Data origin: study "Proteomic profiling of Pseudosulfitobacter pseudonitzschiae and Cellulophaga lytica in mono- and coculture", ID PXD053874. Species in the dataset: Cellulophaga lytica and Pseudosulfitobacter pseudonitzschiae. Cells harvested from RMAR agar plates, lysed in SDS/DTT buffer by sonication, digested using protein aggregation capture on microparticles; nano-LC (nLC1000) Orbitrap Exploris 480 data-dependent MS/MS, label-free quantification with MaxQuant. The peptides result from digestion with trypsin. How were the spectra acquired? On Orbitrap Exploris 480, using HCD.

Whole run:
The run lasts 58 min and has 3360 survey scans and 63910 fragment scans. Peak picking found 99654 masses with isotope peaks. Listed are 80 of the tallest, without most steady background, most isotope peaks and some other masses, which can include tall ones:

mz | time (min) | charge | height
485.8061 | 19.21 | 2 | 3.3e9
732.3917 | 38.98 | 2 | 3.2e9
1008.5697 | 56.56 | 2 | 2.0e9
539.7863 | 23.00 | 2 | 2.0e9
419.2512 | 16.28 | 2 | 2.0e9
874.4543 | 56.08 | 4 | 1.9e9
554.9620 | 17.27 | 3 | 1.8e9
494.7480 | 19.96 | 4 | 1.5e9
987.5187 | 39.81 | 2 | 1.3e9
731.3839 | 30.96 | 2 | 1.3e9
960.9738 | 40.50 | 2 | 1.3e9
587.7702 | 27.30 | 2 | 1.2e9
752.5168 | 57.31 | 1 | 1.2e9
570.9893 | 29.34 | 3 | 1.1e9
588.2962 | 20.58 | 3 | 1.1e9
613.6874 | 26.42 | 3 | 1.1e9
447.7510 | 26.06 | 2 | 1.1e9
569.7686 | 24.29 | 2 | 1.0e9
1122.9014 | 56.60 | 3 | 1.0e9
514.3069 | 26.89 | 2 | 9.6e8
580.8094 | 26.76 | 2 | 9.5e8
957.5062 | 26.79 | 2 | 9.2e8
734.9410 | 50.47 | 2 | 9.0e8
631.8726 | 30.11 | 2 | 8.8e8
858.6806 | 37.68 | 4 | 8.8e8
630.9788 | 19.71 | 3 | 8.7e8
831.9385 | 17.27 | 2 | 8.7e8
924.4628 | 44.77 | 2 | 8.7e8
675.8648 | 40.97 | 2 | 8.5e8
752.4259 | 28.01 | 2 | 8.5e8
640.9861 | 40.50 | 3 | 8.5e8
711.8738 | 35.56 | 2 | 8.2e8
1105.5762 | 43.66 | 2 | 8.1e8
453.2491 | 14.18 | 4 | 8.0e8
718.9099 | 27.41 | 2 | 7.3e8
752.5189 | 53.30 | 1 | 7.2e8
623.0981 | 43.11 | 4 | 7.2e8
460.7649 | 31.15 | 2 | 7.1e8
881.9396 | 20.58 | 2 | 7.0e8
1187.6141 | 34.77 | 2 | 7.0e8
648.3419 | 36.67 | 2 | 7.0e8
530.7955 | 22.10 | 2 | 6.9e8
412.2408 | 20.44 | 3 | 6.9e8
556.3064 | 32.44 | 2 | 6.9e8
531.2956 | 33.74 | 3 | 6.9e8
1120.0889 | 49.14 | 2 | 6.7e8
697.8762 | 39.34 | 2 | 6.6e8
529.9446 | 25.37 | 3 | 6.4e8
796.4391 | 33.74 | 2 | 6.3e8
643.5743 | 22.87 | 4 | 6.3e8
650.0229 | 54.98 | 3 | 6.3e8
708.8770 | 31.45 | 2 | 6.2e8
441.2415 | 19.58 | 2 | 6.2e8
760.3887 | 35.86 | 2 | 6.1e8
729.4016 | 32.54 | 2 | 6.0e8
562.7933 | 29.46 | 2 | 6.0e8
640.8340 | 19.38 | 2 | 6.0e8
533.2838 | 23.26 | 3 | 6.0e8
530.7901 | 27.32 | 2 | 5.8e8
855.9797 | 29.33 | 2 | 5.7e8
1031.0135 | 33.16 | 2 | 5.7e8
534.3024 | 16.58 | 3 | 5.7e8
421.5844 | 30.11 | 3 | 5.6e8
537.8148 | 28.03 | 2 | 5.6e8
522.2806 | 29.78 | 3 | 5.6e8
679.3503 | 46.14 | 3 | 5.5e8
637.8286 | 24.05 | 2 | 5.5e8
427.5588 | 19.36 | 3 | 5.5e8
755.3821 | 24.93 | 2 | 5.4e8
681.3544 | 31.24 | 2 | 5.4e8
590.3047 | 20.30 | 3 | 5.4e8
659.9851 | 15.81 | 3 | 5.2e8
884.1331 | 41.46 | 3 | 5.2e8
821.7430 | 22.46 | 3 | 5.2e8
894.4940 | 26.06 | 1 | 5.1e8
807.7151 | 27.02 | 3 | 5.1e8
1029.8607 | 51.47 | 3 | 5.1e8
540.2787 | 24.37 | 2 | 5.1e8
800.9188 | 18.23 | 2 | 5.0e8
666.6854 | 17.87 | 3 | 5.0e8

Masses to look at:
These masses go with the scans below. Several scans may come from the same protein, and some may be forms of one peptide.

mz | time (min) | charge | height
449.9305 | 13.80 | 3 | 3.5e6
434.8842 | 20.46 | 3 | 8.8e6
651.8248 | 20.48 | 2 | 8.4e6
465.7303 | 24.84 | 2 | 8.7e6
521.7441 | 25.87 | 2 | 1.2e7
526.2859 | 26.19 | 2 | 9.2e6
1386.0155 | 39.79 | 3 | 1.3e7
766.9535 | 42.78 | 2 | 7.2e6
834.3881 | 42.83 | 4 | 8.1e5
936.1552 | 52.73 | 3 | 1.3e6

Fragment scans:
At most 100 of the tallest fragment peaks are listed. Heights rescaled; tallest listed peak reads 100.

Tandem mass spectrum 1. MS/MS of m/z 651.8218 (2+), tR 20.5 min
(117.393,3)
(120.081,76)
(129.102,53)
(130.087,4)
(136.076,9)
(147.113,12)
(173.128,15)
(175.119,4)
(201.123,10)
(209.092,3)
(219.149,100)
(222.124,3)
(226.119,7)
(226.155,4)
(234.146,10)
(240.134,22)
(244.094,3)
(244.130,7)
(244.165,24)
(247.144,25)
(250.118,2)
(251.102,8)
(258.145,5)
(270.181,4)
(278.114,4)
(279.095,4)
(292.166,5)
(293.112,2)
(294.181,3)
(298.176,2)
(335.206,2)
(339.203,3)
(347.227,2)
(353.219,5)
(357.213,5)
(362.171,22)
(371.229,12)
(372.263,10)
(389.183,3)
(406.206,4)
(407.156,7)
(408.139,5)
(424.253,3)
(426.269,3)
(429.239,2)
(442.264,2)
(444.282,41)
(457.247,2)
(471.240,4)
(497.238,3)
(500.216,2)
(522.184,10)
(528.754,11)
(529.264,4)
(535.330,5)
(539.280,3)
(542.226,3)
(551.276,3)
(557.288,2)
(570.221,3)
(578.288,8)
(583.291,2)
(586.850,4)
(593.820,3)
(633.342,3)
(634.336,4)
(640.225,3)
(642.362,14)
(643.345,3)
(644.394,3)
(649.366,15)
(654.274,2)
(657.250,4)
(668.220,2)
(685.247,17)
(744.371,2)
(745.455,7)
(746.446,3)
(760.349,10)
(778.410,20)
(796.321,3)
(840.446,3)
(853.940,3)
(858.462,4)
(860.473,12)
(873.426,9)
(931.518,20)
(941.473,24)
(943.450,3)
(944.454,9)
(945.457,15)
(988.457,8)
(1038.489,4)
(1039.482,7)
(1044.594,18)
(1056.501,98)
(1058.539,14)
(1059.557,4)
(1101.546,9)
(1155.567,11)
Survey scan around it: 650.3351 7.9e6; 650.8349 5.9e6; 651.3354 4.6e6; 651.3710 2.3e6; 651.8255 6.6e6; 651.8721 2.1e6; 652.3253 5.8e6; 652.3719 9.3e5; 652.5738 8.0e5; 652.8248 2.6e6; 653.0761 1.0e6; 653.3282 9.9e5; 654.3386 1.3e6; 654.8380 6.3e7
Peptide call: FVDYENYKPK
Estimated probability: 99%
Runners-up: -
Protein: Deoxyribose-phosphate aldolase (Celly_2649, F0R9X1)
Labelled peaks: 120.081 -> imm(F) | 129.102 -> y1-H2O | 130.087 -> y1-NH3 | 136.076 -> imm(Y) | 147.113 -> y1 | 219.149 -> a2 | 226.155 -> y2-H2O | 244.094 -> internal-EN | 244.165 -> y2 | 247.144 -> b2 | 250.118 -> internal-NY-CO | 278.114 -> internal-NY | 292.166 -> internal-YK | 293.112 -> internal-YE | 362.171 -> b3 | 372.263 -> y3 | 406.206 -> internal-NYK | 407.156 -> internal-YEN | 408.139 -> internal-DYE | 471.240 -> y7²⁺ | 522.184 -> internal-DYEN | 528.754 -> y8²⁺ | 570.221 -> internal-YENY | 578.288 -> y9²⁺ | 649.366 -> y5 | 654.274 -> b5 | 778.410 -> y6 | 941.473 -> y7 | 1038.489 -> y8-H2O | 1039.482 -> y8-NH3 | 1056.501 -> y8 | 1155.567 -> y9
Probably co-isolated: EKLADTSIPLSK, charge 2, m/z 651.37; its peaks: 234.146 -> y2 | 258.145 -> b2 | 347.227 -> y3 | 371.229 -> b3 | 442.264 -> b4 | 444.282 -> y4 | 644.394 -> y6 | 858.462 -> b8 | 860.473 -> y8 | 1044.594 -> y10

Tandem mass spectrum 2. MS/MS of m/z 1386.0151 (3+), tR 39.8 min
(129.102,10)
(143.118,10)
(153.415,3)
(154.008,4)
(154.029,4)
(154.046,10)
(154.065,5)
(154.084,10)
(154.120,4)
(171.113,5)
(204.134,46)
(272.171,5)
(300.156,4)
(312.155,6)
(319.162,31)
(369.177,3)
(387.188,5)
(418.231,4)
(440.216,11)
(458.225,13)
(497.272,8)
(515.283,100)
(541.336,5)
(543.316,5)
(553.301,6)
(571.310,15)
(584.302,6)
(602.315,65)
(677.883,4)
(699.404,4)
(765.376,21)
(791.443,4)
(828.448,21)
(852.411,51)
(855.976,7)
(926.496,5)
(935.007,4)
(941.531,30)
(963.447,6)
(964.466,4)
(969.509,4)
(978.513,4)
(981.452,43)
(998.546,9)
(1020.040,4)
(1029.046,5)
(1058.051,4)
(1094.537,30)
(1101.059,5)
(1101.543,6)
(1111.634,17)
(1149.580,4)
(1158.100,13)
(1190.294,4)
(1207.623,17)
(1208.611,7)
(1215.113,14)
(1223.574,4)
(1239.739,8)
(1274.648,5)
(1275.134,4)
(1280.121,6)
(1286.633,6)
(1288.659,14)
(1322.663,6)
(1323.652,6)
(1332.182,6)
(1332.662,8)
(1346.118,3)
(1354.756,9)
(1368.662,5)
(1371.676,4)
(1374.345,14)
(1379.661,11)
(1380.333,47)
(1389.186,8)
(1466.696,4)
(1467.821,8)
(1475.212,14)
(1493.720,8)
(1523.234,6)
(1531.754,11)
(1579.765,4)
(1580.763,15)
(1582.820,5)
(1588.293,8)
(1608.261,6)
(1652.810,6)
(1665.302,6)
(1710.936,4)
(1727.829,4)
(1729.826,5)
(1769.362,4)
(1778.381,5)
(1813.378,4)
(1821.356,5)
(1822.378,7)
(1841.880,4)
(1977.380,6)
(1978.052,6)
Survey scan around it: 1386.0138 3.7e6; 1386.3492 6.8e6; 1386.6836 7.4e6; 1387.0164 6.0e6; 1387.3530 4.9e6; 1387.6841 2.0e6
Peptide call: unassigned

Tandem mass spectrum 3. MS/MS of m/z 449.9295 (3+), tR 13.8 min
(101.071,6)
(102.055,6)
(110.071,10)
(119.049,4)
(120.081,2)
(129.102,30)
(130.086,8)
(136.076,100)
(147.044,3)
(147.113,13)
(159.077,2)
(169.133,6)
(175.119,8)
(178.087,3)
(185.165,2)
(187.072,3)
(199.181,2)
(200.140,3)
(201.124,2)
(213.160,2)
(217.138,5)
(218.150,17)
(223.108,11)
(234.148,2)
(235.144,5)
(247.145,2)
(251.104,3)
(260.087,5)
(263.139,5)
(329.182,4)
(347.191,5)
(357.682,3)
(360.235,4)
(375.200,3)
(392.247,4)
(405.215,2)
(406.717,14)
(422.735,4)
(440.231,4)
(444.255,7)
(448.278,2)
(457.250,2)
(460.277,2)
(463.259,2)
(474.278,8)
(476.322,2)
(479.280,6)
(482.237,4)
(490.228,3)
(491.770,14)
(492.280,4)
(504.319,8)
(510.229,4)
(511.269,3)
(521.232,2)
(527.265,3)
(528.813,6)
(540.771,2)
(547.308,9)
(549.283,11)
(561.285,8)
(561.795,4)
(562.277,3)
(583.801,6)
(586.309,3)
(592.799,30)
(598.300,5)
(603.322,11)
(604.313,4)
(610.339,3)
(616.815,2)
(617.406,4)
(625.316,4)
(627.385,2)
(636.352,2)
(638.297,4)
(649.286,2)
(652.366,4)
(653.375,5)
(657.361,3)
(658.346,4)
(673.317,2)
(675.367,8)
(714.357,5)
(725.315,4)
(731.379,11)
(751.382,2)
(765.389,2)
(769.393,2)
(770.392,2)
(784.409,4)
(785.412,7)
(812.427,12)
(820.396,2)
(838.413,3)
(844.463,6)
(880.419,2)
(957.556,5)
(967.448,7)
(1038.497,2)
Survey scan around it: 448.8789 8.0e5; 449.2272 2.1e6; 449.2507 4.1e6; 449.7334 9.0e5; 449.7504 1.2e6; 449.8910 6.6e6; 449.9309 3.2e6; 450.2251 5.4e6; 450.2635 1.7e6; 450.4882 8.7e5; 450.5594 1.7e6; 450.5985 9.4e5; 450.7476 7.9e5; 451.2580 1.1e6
Peptide call: KYVLLQENGKR
Estimated probability: 99%
Runners-up: -
Protein: Deoxyribose-phosphate aldolase (Celly_2649, F0R9X1)
Labelled peaks: 101.071 -> imm(Q) | 102.055 -> imm(E) | 136.076 -> imm(Y) | 175.119 -> y1 | 357.682 -> y6-NH3²⁺ | 360.235 -> y3 | 422.735 -> y7²⁺ | 444.255 -> p-NH3³⁺ | 457.250 -> y4-NH3 | 474.278 -> y4 | 476.322 -> a4 | 479.280 -> y8²⁺ | 504.319 -> b4 | 528.813 -> y9²⁺ | 603.322 -> y5 | 610.339 -> y10²⁺ | 617.406 -> b5 | 714.357 -> y6-NH3 | 731.379 -> y6 | 844.463 -> y7 | 957.556 -> y8
Probably co-isolated: YSDGLHQSIEAK, charge 3, m/z 449.89; its peaks: 147.113 -> y1 | 218.150 -> y2 | 251.104 -> b2 | 347.191 -> y3 | 460.277 -> y4 | 547.308 -> y5 | 675.367 -> y6 | 812.427 -> y7

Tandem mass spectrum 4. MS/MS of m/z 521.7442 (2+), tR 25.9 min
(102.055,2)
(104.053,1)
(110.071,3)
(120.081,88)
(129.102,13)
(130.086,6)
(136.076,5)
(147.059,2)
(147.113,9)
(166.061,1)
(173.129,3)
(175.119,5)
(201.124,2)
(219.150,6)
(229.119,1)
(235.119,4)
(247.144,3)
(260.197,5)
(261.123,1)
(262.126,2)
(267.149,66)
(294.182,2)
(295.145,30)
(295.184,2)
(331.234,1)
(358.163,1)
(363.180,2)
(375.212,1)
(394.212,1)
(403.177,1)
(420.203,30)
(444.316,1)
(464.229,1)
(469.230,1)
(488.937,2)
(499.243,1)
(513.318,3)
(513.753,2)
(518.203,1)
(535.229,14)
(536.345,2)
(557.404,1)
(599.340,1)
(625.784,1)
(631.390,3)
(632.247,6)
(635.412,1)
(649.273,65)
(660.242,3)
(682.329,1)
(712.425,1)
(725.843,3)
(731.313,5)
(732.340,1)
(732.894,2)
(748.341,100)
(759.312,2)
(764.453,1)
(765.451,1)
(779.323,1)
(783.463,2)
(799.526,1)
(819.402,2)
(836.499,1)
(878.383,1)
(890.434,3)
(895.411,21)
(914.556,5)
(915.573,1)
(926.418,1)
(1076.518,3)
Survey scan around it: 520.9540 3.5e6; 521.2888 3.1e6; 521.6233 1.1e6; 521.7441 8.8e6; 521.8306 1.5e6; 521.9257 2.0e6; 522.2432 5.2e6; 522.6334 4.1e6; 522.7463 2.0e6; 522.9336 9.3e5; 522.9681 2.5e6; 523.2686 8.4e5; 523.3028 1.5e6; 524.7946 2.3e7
Peptide call: FFVNDGGMR
Estimated probability: 99%
Runners-up: -
Protein: Deoxyribose-phosphate aldolase (Celly_2649, F0R9X1)
Labelled peaks: 104.053 -> imm(M) | 120.081 -> imm(F) | 175.119 -> y1 | 219.150 -> internal-FV-CO | 247.144 -> internal-FV | 267.149 -> a2 | 295.145 -> b2 | 363.180 -> y3 | 394.212 -> b3 | 403.177 -> y4-NH3 | 420.203 -> y4 | 518.203 -> y5-NH3 | 535.229 -> y5 | 632.247 -> y6-NH3 | 649.273 -> y6 | 731.313 -> y7-NH3 | 748.341 -> y7 | 878.383 -> y8-NH3 | 895.411 -> y8

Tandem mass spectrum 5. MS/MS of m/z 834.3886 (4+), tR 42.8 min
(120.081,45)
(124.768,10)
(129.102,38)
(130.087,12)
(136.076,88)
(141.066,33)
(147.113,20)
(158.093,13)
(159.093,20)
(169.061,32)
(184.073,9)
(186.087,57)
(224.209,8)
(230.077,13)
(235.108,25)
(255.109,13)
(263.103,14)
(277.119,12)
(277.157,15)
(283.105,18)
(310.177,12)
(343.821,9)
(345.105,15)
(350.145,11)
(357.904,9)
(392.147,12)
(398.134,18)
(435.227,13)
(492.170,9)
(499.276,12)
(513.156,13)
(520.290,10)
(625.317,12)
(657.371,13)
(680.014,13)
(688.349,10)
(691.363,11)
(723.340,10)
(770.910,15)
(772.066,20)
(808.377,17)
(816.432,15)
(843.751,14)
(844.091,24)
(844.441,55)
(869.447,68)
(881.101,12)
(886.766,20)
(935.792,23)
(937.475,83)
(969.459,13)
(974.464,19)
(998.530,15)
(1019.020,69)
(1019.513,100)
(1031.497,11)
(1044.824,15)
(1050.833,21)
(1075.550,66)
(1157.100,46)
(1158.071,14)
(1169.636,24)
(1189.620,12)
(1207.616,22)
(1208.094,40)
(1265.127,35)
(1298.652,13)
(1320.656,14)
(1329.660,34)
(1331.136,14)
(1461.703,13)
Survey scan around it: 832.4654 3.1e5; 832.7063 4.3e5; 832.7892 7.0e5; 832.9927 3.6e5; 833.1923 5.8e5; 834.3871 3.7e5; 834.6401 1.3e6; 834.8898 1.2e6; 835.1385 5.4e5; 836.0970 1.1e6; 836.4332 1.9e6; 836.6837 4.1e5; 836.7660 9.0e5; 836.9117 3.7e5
Peptide call: ANGGDDFEDTYLYWFNKETAKPDYLAYK
Estimated probability: 99%
Runners-up: -
Protein: Deoxyribose-phosphate aldolase (Celly_2649, F0R9X1)
Labelled peaks: 120.081 -> imm(F) | 129.102 -> y1-H2O | 130.087 -> y1-NH3 | 136.076 -> imm(Y) | 147.113 -> y1 | 158.093 -> a2 | 159.093 -> imm(W) | 169.061 -> b2-NH3 | 186.087 -> b2 | 230.077 -> internal-GGD | 235.108 -> internal-AY | 263.103 -> internal-DF | 277.119 -> internal-FE | 277.157 -> internal-YL | 283.105 -> b4-NH3 | 310.177 -> y2 | 345.105 -> internal-GGDD | 392.147 -> internal-DFE | 398.134 -> b5-NH3 | 435.227 -> y7²⁺ | 499.276 -> y8²⁺ | 513.156 -> b6-NH3 | 625.317 -> y15³⁺ | 657.371 -> y5 | 723.340 -> internal-PDYLAY | 770.910 -> y13²⁺ | 843.751 -> y20³⁺ | 844.091 -> y20³⁺+i | 844.441 -> y14²⁺ | 869.447 -> y7 | 886.766 -> y21³⁺ | 935.792 -> y22³⁺ | 937.475 -> y15²⁺ | 1019.020 -> y16²⁺ | 1019.513 -> y16²⁺+i | 1031.497 -> y25³⁺ | 1075.550 -> y17²⁺ | 1157.100 -> y18²⁺ | 1169.636 -> y10 | 1207.616 -> y19²⁺ | 1265.127 -> y20²⁺ | 1298.652 -> y11 | 1320.656 -> y21-H2O²⁺ | 1329.660 -> y21²⁺

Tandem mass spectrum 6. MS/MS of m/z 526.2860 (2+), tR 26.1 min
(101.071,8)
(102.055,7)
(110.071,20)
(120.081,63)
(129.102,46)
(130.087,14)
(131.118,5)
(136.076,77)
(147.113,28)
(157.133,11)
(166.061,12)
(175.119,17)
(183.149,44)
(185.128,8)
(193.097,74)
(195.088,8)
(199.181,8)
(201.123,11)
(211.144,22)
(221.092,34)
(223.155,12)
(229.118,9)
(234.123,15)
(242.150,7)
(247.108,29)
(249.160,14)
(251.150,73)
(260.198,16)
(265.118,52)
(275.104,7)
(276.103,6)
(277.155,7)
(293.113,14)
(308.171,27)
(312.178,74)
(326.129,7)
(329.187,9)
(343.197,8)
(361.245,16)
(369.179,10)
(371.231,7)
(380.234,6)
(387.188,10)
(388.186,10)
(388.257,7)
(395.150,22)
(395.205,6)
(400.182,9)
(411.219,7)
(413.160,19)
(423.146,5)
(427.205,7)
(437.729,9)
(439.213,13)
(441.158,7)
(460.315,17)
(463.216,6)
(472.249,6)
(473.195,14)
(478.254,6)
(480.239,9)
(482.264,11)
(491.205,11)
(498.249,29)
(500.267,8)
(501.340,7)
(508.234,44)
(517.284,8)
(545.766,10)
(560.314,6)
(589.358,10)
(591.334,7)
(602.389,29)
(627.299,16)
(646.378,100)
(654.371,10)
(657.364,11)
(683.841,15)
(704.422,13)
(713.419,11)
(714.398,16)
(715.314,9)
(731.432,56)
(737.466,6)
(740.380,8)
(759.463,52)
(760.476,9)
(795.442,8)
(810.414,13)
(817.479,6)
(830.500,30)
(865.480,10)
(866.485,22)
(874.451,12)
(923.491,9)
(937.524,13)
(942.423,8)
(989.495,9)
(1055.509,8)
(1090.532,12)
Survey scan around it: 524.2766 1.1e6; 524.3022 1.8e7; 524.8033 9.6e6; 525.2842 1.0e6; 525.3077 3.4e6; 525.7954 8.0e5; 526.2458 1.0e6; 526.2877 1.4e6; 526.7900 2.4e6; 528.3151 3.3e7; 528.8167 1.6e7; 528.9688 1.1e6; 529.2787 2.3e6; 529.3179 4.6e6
Peptide call: EYLGEVTIK
Estimated probability: 99%
Runners-up: -
Protein: Deoxyribose-phosphate aldolase (Celly_2649, F0R9X1)
Labelled peaks: 102.055 -> a1 | 129.102 -> y1-H2O | 130.087 -> y1-NH3 | 136.076 -> imm(Y) | 147.113 -> y1 | 260.198 -> y2 | 265.118 -> a2 | 275.104 -> b2-H2O | 293.113 -> b2 | 361.245 -> y3 | 371.231 -> y7-H2O²⁺ | 380.234 -> y7²⁺ | 387.188 -> internal-GEVT | 388.186 -> b3-H2O | 460.315 -> y4 | 463.216 -> b4 | 517.284 -> p-H2O²⁺ | 589.358 -> y5 | 646.378 -> y6 | 759.463 -> y7

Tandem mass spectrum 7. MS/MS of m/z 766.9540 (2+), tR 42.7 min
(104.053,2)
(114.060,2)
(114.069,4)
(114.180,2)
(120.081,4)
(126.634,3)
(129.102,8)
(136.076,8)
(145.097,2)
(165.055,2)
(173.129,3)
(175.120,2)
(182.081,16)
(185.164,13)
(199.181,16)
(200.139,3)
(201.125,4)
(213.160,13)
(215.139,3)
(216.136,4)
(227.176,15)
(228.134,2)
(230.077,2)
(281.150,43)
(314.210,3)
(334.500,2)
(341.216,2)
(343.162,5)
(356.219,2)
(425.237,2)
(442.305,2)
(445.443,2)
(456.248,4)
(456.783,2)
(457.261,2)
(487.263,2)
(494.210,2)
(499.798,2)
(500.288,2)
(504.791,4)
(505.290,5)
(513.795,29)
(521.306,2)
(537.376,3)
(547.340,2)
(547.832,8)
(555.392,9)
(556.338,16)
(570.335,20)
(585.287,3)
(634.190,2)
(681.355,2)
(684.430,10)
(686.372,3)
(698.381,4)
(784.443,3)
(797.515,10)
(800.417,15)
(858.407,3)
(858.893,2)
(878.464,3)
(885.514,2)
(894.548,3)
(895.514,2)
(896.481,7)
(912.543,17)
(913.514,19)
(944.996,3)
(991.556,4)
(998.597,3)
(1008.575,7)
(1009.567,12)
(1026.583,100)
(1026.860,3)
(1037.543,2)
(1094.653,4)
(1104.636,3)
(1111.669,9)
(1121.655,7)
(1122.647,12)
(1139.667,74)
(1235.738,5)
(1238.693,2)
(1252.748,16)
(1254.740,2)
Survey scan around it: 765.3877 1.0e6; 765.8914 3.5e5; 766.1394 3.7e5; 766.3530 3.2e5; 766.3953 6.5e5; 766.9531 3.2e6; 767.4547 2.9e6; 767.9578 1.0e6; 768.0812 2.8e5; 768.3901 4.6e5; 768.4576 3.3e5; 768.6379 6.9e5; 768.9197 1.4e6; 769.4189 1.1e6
Peptide call: LLSKIELDNIIVY
Estimated probability: 99%
Runners-up: -
Protein: Deoxyribose-phosphate aldolase (Celly_2649, F0R9X1)
Labelled peaks: 136.076 -> imm(Y) | 173.129 -> internal-LS-CO | 182.081 -> y1 | 185.164 -> internal-IV-CO | 199.181 -> a2 | 200.139 -> internal-NI-CO | 201.125 -> internal-LS | 213.160 -> internal-IV | 216.136 -> internal-SK | 227.176 -> b2 | 228.134 -> internal-NI | 230.077 -> internal-DN | 281.150 -> y2 | 314.210 -> b3 | 341.216 -> internal-NII | 343.162 -> internal-LDN | 356.219 -> internal-IEL | 442.305 -> b4 | 456.248 -> internal-LDNI | 504.791 -> b9-H2O²⁺ | 513.795 -> b9²⁺ | 537.376 -> b5-H2O | 555.392 -> b5 | 570.335 -> b10²⁺ | 684.430 -> b6 | 797.515 -> b7 | 895.514 -> b8-NH3 | 912.543 -> b8 | 1008.575 -> b9-H2O | 1009.567 -> b9-NH3 | 1026.583 -> b9 | 1111.669 -> a10 | 1121.655 -> b10-H2O | 1122.647 -> b10-NH3 | 1139.667 -> b10 | 1235.738 -> b11-NH3 | 1252.748 -> b11

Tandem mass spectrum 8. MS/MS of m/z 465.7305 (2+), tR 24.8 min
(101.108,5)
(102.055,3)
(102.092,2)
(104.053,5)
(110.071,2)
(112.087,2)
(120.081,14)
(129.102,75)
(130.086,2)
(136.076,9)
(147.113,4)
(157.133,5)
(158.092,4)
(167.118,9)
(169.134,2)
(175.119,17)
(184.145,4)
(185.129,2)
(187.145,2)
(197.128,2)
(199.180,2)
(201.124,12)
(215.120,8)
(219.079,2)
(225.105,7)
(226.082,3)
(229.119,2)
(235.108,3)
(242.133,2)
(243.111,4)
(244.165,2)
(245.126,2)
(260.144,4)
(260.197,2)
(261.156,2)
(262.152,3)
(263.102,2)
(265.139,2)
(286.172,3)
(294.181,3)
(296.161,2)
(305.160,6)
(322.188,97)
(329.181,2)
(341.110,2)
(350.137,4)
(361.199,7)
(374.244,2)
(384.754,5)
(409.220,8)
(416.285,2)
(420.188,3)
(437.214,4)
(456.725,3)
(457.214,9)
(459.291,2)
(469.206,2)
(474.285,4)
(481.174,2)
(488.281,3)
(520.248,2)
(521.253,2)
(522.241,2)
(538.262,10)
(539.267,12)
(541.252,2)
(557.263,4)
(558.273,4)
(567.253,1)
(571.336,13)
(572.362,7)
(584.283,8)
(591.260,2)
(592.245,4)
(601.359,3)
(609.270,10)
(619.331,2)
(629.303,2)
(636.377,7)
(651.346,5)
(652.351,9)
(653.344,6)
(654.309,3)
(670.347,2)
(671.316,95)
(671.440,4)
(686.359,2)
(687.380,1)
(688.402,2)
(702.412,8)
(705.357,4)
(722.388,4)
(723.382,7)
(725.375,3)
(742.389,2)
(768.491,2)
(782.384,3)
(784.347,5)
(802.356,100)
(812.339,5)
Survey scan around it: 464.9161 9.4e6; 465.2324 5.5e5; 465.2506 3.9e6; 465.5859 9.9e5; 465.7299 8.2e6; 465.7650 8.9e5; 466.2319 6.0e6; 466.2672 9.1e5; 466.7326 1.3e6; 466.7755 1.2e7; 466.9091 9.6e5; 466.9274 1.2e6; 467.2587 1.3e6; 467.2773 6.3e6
Peptide call: KMSFDFR
Estimated probability: 99%
Runners-up: -
Protein: Deoxyribose-phosphate aldolase (Celly_2649, F0R9X1)
Labelled peaks: 101.108 -> a1 | 104.053 -> imm(M) | 112.087 -> imm(R-NH3) | 120.081 -> imm(F) | 158.092 -> y1-NH3 | 175.119 -> y1 | 219.079 -> internal-MS | 235.108 -> internal-SF | 242.133 -> b2-H2O | 260.144 -> b2 | 263.102 -> internal-FD | 305.160 -> y2-NH3 | 322.188 -> y2 | 350.137 -> internal-SFD | 420.188 -> y3-NH3 | 437.214 -> y3 | 456.725 -> p-H2O²⁺ | 457.214 -> p-NH3²⁺ | 481.174 -> internal-MSFD | 567.253 -> y4-NH3 | 584.283 -> y4 | 591.260 -> b5-H2O | 592.245 -> b5-NH3 | 609.270 -> b5 | 671.316 -> y5 | 784.347 -> y6-H2O | 802.356 -> y6

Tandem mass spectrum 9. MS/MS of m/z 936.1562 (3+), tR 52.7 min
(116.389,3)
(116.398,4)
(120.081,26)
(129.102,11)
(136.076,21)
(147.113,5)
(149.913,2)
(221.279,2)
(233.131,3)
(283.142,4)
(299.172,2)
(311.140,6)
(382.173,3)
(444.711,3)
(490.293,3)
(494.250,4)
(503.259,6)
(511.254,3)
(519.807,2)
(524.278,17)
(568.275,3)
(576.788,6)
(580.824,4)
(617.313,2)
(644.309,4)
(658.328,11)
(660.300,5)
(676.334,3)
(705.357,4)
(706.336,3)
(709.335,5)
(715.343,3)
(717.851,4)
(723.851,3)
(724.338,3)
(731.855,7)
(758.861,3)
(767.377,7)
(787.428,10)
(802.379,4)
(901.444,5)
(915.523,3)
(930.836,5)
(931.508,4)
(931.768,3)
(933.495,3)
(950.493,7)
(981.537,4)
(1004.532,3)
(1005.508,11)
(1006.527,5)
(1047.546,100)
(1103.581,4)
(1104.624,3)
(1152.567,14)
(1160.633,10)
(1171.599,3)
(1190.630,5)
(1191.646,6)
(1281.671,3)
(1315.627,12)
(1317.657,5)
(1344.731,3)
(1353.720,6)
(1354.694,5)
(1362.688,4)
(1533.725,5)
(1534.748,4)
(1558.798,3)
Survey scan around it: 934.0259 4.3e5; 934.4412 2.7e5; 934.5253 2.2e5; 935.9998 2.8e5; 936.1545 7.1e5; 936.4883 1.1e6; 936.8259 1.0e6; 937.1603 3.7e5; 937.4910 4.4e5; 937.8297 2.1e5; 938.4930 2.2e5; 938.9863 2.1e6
Peptide call: KYDNAINSVFYFALLPYGLNDAAVK
Estimated probability: 99%
Runners-up: -
Protein: Deoxyribose-phosphate aldolase (Celly_2649, F0R9X1)
Labelled peaks: 120.081 -> imm(F) | 129.102 -> y1-H2O | 136.076 -> imm(Y) | 147.113 -> y1 | 283.142 -> internal-FY-CO | 299.172 -> internal-NAI | 311.140 -> internal-FY | 444.711 -> b8-H2O²⁺ | 494.250 -> b9-H2O²⁺ | 503.259 -> b9²⁺ | 524.278 -> y10²⁺ | 568.275 -> b10-NH3²⁺ | 576.788 -> b10²⁺ | 580.824 -> y11²⁺ | 617.313 -> y6 | 658.328 -> b11²⁺ | 660.300 -> internal-PYGLND | 705.357 -> b6 | 731.855 -> b12²⁺ | 758.861 -> b13-NH3²⁺ | 767.377 -> b13²⁺ | 787.428 -> y8 | 802.379 -> b7-NH3 | 950.493 -> y9 | 1005.508 -> b9 | 1047.546 -> y10 | 1152.567 -> b10 | 1160.633 -> y11 | 1191.646 -> y22-H2O²⁺ | 1315.627 -> b11 | 1344.731 -> y13 | 1533.725 -> b13

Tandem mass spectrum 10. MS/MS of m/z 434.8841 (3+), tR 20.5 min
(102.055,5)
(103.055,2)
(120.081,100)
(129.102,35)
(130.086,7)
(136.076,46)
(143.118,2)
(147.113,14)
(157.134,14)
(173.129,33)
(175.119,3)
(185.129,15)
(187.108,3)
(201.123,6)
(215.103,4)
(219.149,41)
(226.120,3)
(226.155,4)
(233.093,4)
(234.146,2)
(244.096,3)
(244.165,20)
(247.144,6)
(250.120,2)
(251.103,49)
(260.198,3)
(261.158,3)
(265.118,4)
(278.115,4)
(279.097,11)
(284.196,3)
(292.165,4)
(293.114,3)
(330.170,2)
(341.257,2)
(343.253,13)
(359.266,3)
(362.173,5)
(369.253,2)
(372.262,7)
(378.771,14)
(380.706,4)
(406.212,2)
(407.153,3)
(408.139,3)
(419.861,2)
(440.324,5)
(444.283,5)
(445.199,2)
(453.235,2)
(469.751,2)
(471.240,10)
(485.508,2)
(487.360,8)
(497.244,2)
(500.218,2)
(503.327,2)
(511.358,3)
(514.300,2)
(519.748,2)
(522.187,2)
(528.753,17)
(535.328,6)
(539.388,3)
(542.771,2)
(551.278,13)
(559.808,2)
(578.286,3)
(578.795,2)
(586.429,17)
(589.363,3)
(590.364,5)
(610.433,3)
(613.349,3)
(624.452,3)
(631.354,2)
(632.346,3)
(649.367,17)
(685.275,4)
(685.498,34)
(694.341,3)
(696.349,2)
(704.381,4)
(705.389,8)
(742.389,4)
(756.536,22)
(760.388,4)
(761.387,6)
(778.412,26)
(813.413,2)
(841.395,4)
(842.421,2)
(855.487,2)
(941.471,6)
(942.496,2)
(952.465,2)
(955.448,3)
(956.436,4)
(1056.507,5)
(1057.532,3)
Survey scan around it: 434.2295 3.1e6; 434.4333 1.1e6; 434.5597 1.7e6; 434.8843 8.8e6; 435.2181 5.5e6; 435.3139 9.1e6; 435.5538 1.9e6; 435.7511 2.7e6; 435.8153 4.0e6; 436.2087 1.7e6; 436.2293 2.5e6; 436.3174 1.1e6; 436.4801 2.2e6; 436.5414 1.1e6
The same neutral mass as scan 1, in a different charge state and at about the same time. The peaks in common include scan 1's y3, y5, y6, y7, y7²⁺, y8, y8²⁺ and y9²⁺.
Peptide call: FVDYENYKPK
Estimated probability: 99%
Runners-up: -
Protein: Deoxyribose-phosphate aldolase (Celly_2649, F0R9X1)
Labelled peaks: 102.055 -> imm(E) | 120.081 -> imm(F) | 129.102 -> y1-H2O | 130.086 -> y1-NH3 | 136.076 -> imm(Y) | 147.113 -> y1 | 187.108 -> internal-VD-CO | 215.103 -> internal-VD | 219.149 -> a2 | 226.155 -> y2-H2O | 244.165 -> y2 | 247.144 -> b2 | 250.120 -> internal-NY-CO | 251.103 -> internal-DY-CO | 265.118 -> internal-YE-CO | 278.115 -> internal-NY | 279.097 -> internal-DY | 292.165 -> internal-YK | 293.114 -> internal-YE | 362.173 -> b3 | 372.262 -> y3 | 380.706 -> y6-H2O²⁺ | 407.153 -> internal-YEN | 408.139 -> internal-DYE | 471.240 -> y7²⁺ | 519.748 -> y8-H2O²⁺ | 522.187 -> internal-DYEN | 528.753 -> y8²⁺ | 535.328 -> y4 | 578.286 -> y9²⁺ | 632.346 -> y5-NH3 | 649.367 -> y5 | 761.387 -> y6-NH3 | 778.412 -> y6 | 941.471 -> y7 | 1056.507 -> y8
Probably co-isolated: LAVVKLVK, charge 2, m/z 435.31; its peaks: 185.129 -> b2 | 284.196 -> b3 | 359.266 -> y3 | 487.360 -> y4 | 511.358 -> b5 | 586.429 -> y5 | 685.498 -> y6 | 756.536 -> y7

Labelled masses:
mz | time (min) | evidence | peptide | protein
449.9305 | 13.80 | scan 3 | KYVLLQENGKR | Deoxyribose-phosphate aldolase (F0R9X1)
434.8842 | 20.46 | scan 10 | FVDYENYKPK | Deoxyribose-phosphate aldolase (F0R9X1)
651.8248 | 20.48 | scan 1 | FVDYENYKPK | Deoxyribose-phosphate aldolase (F0R9X1)
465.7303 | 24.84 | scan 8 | KMSFDFR | Deoxyribose-phosphate aldolase (F0R9X1)
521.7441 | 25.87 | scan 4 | FFVNDGGMR | Deoxyribose-phosphate aldolase (F0R9X1)
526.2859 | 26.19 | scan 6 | EYLGEVTIK | Deoxyribose-phosphate aldolase (F0R9X1)
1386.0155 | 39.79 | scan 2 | unknown | -
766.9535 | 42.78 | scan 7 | LLSKIELDNIIVY | Deoxyribose-phosphate aldolase (F0R9X1)
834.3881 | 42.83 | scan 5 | ANGGDDFEDTYLYWFNKETAKPDYLAYK | Deoxyribose-phosphate aldolase (F0R9X1)
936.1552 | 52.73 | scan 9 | KYDNAINSVFYFALLPYGLNDAAVK | Deoxyribose-phosphate aldolase (F0R9X1)

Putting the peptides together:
- Scans 1, 3, 4, 5, 6, 7, 8, 9 and 10: 8 peptides of Deoxyribose-phosphate aldolase (Celly_2649, F0R9X1). These scans cover residues 42-48, 51-61, 100-124, 126-134, 148-184, 199-208 and 228-240 of its 240 residues.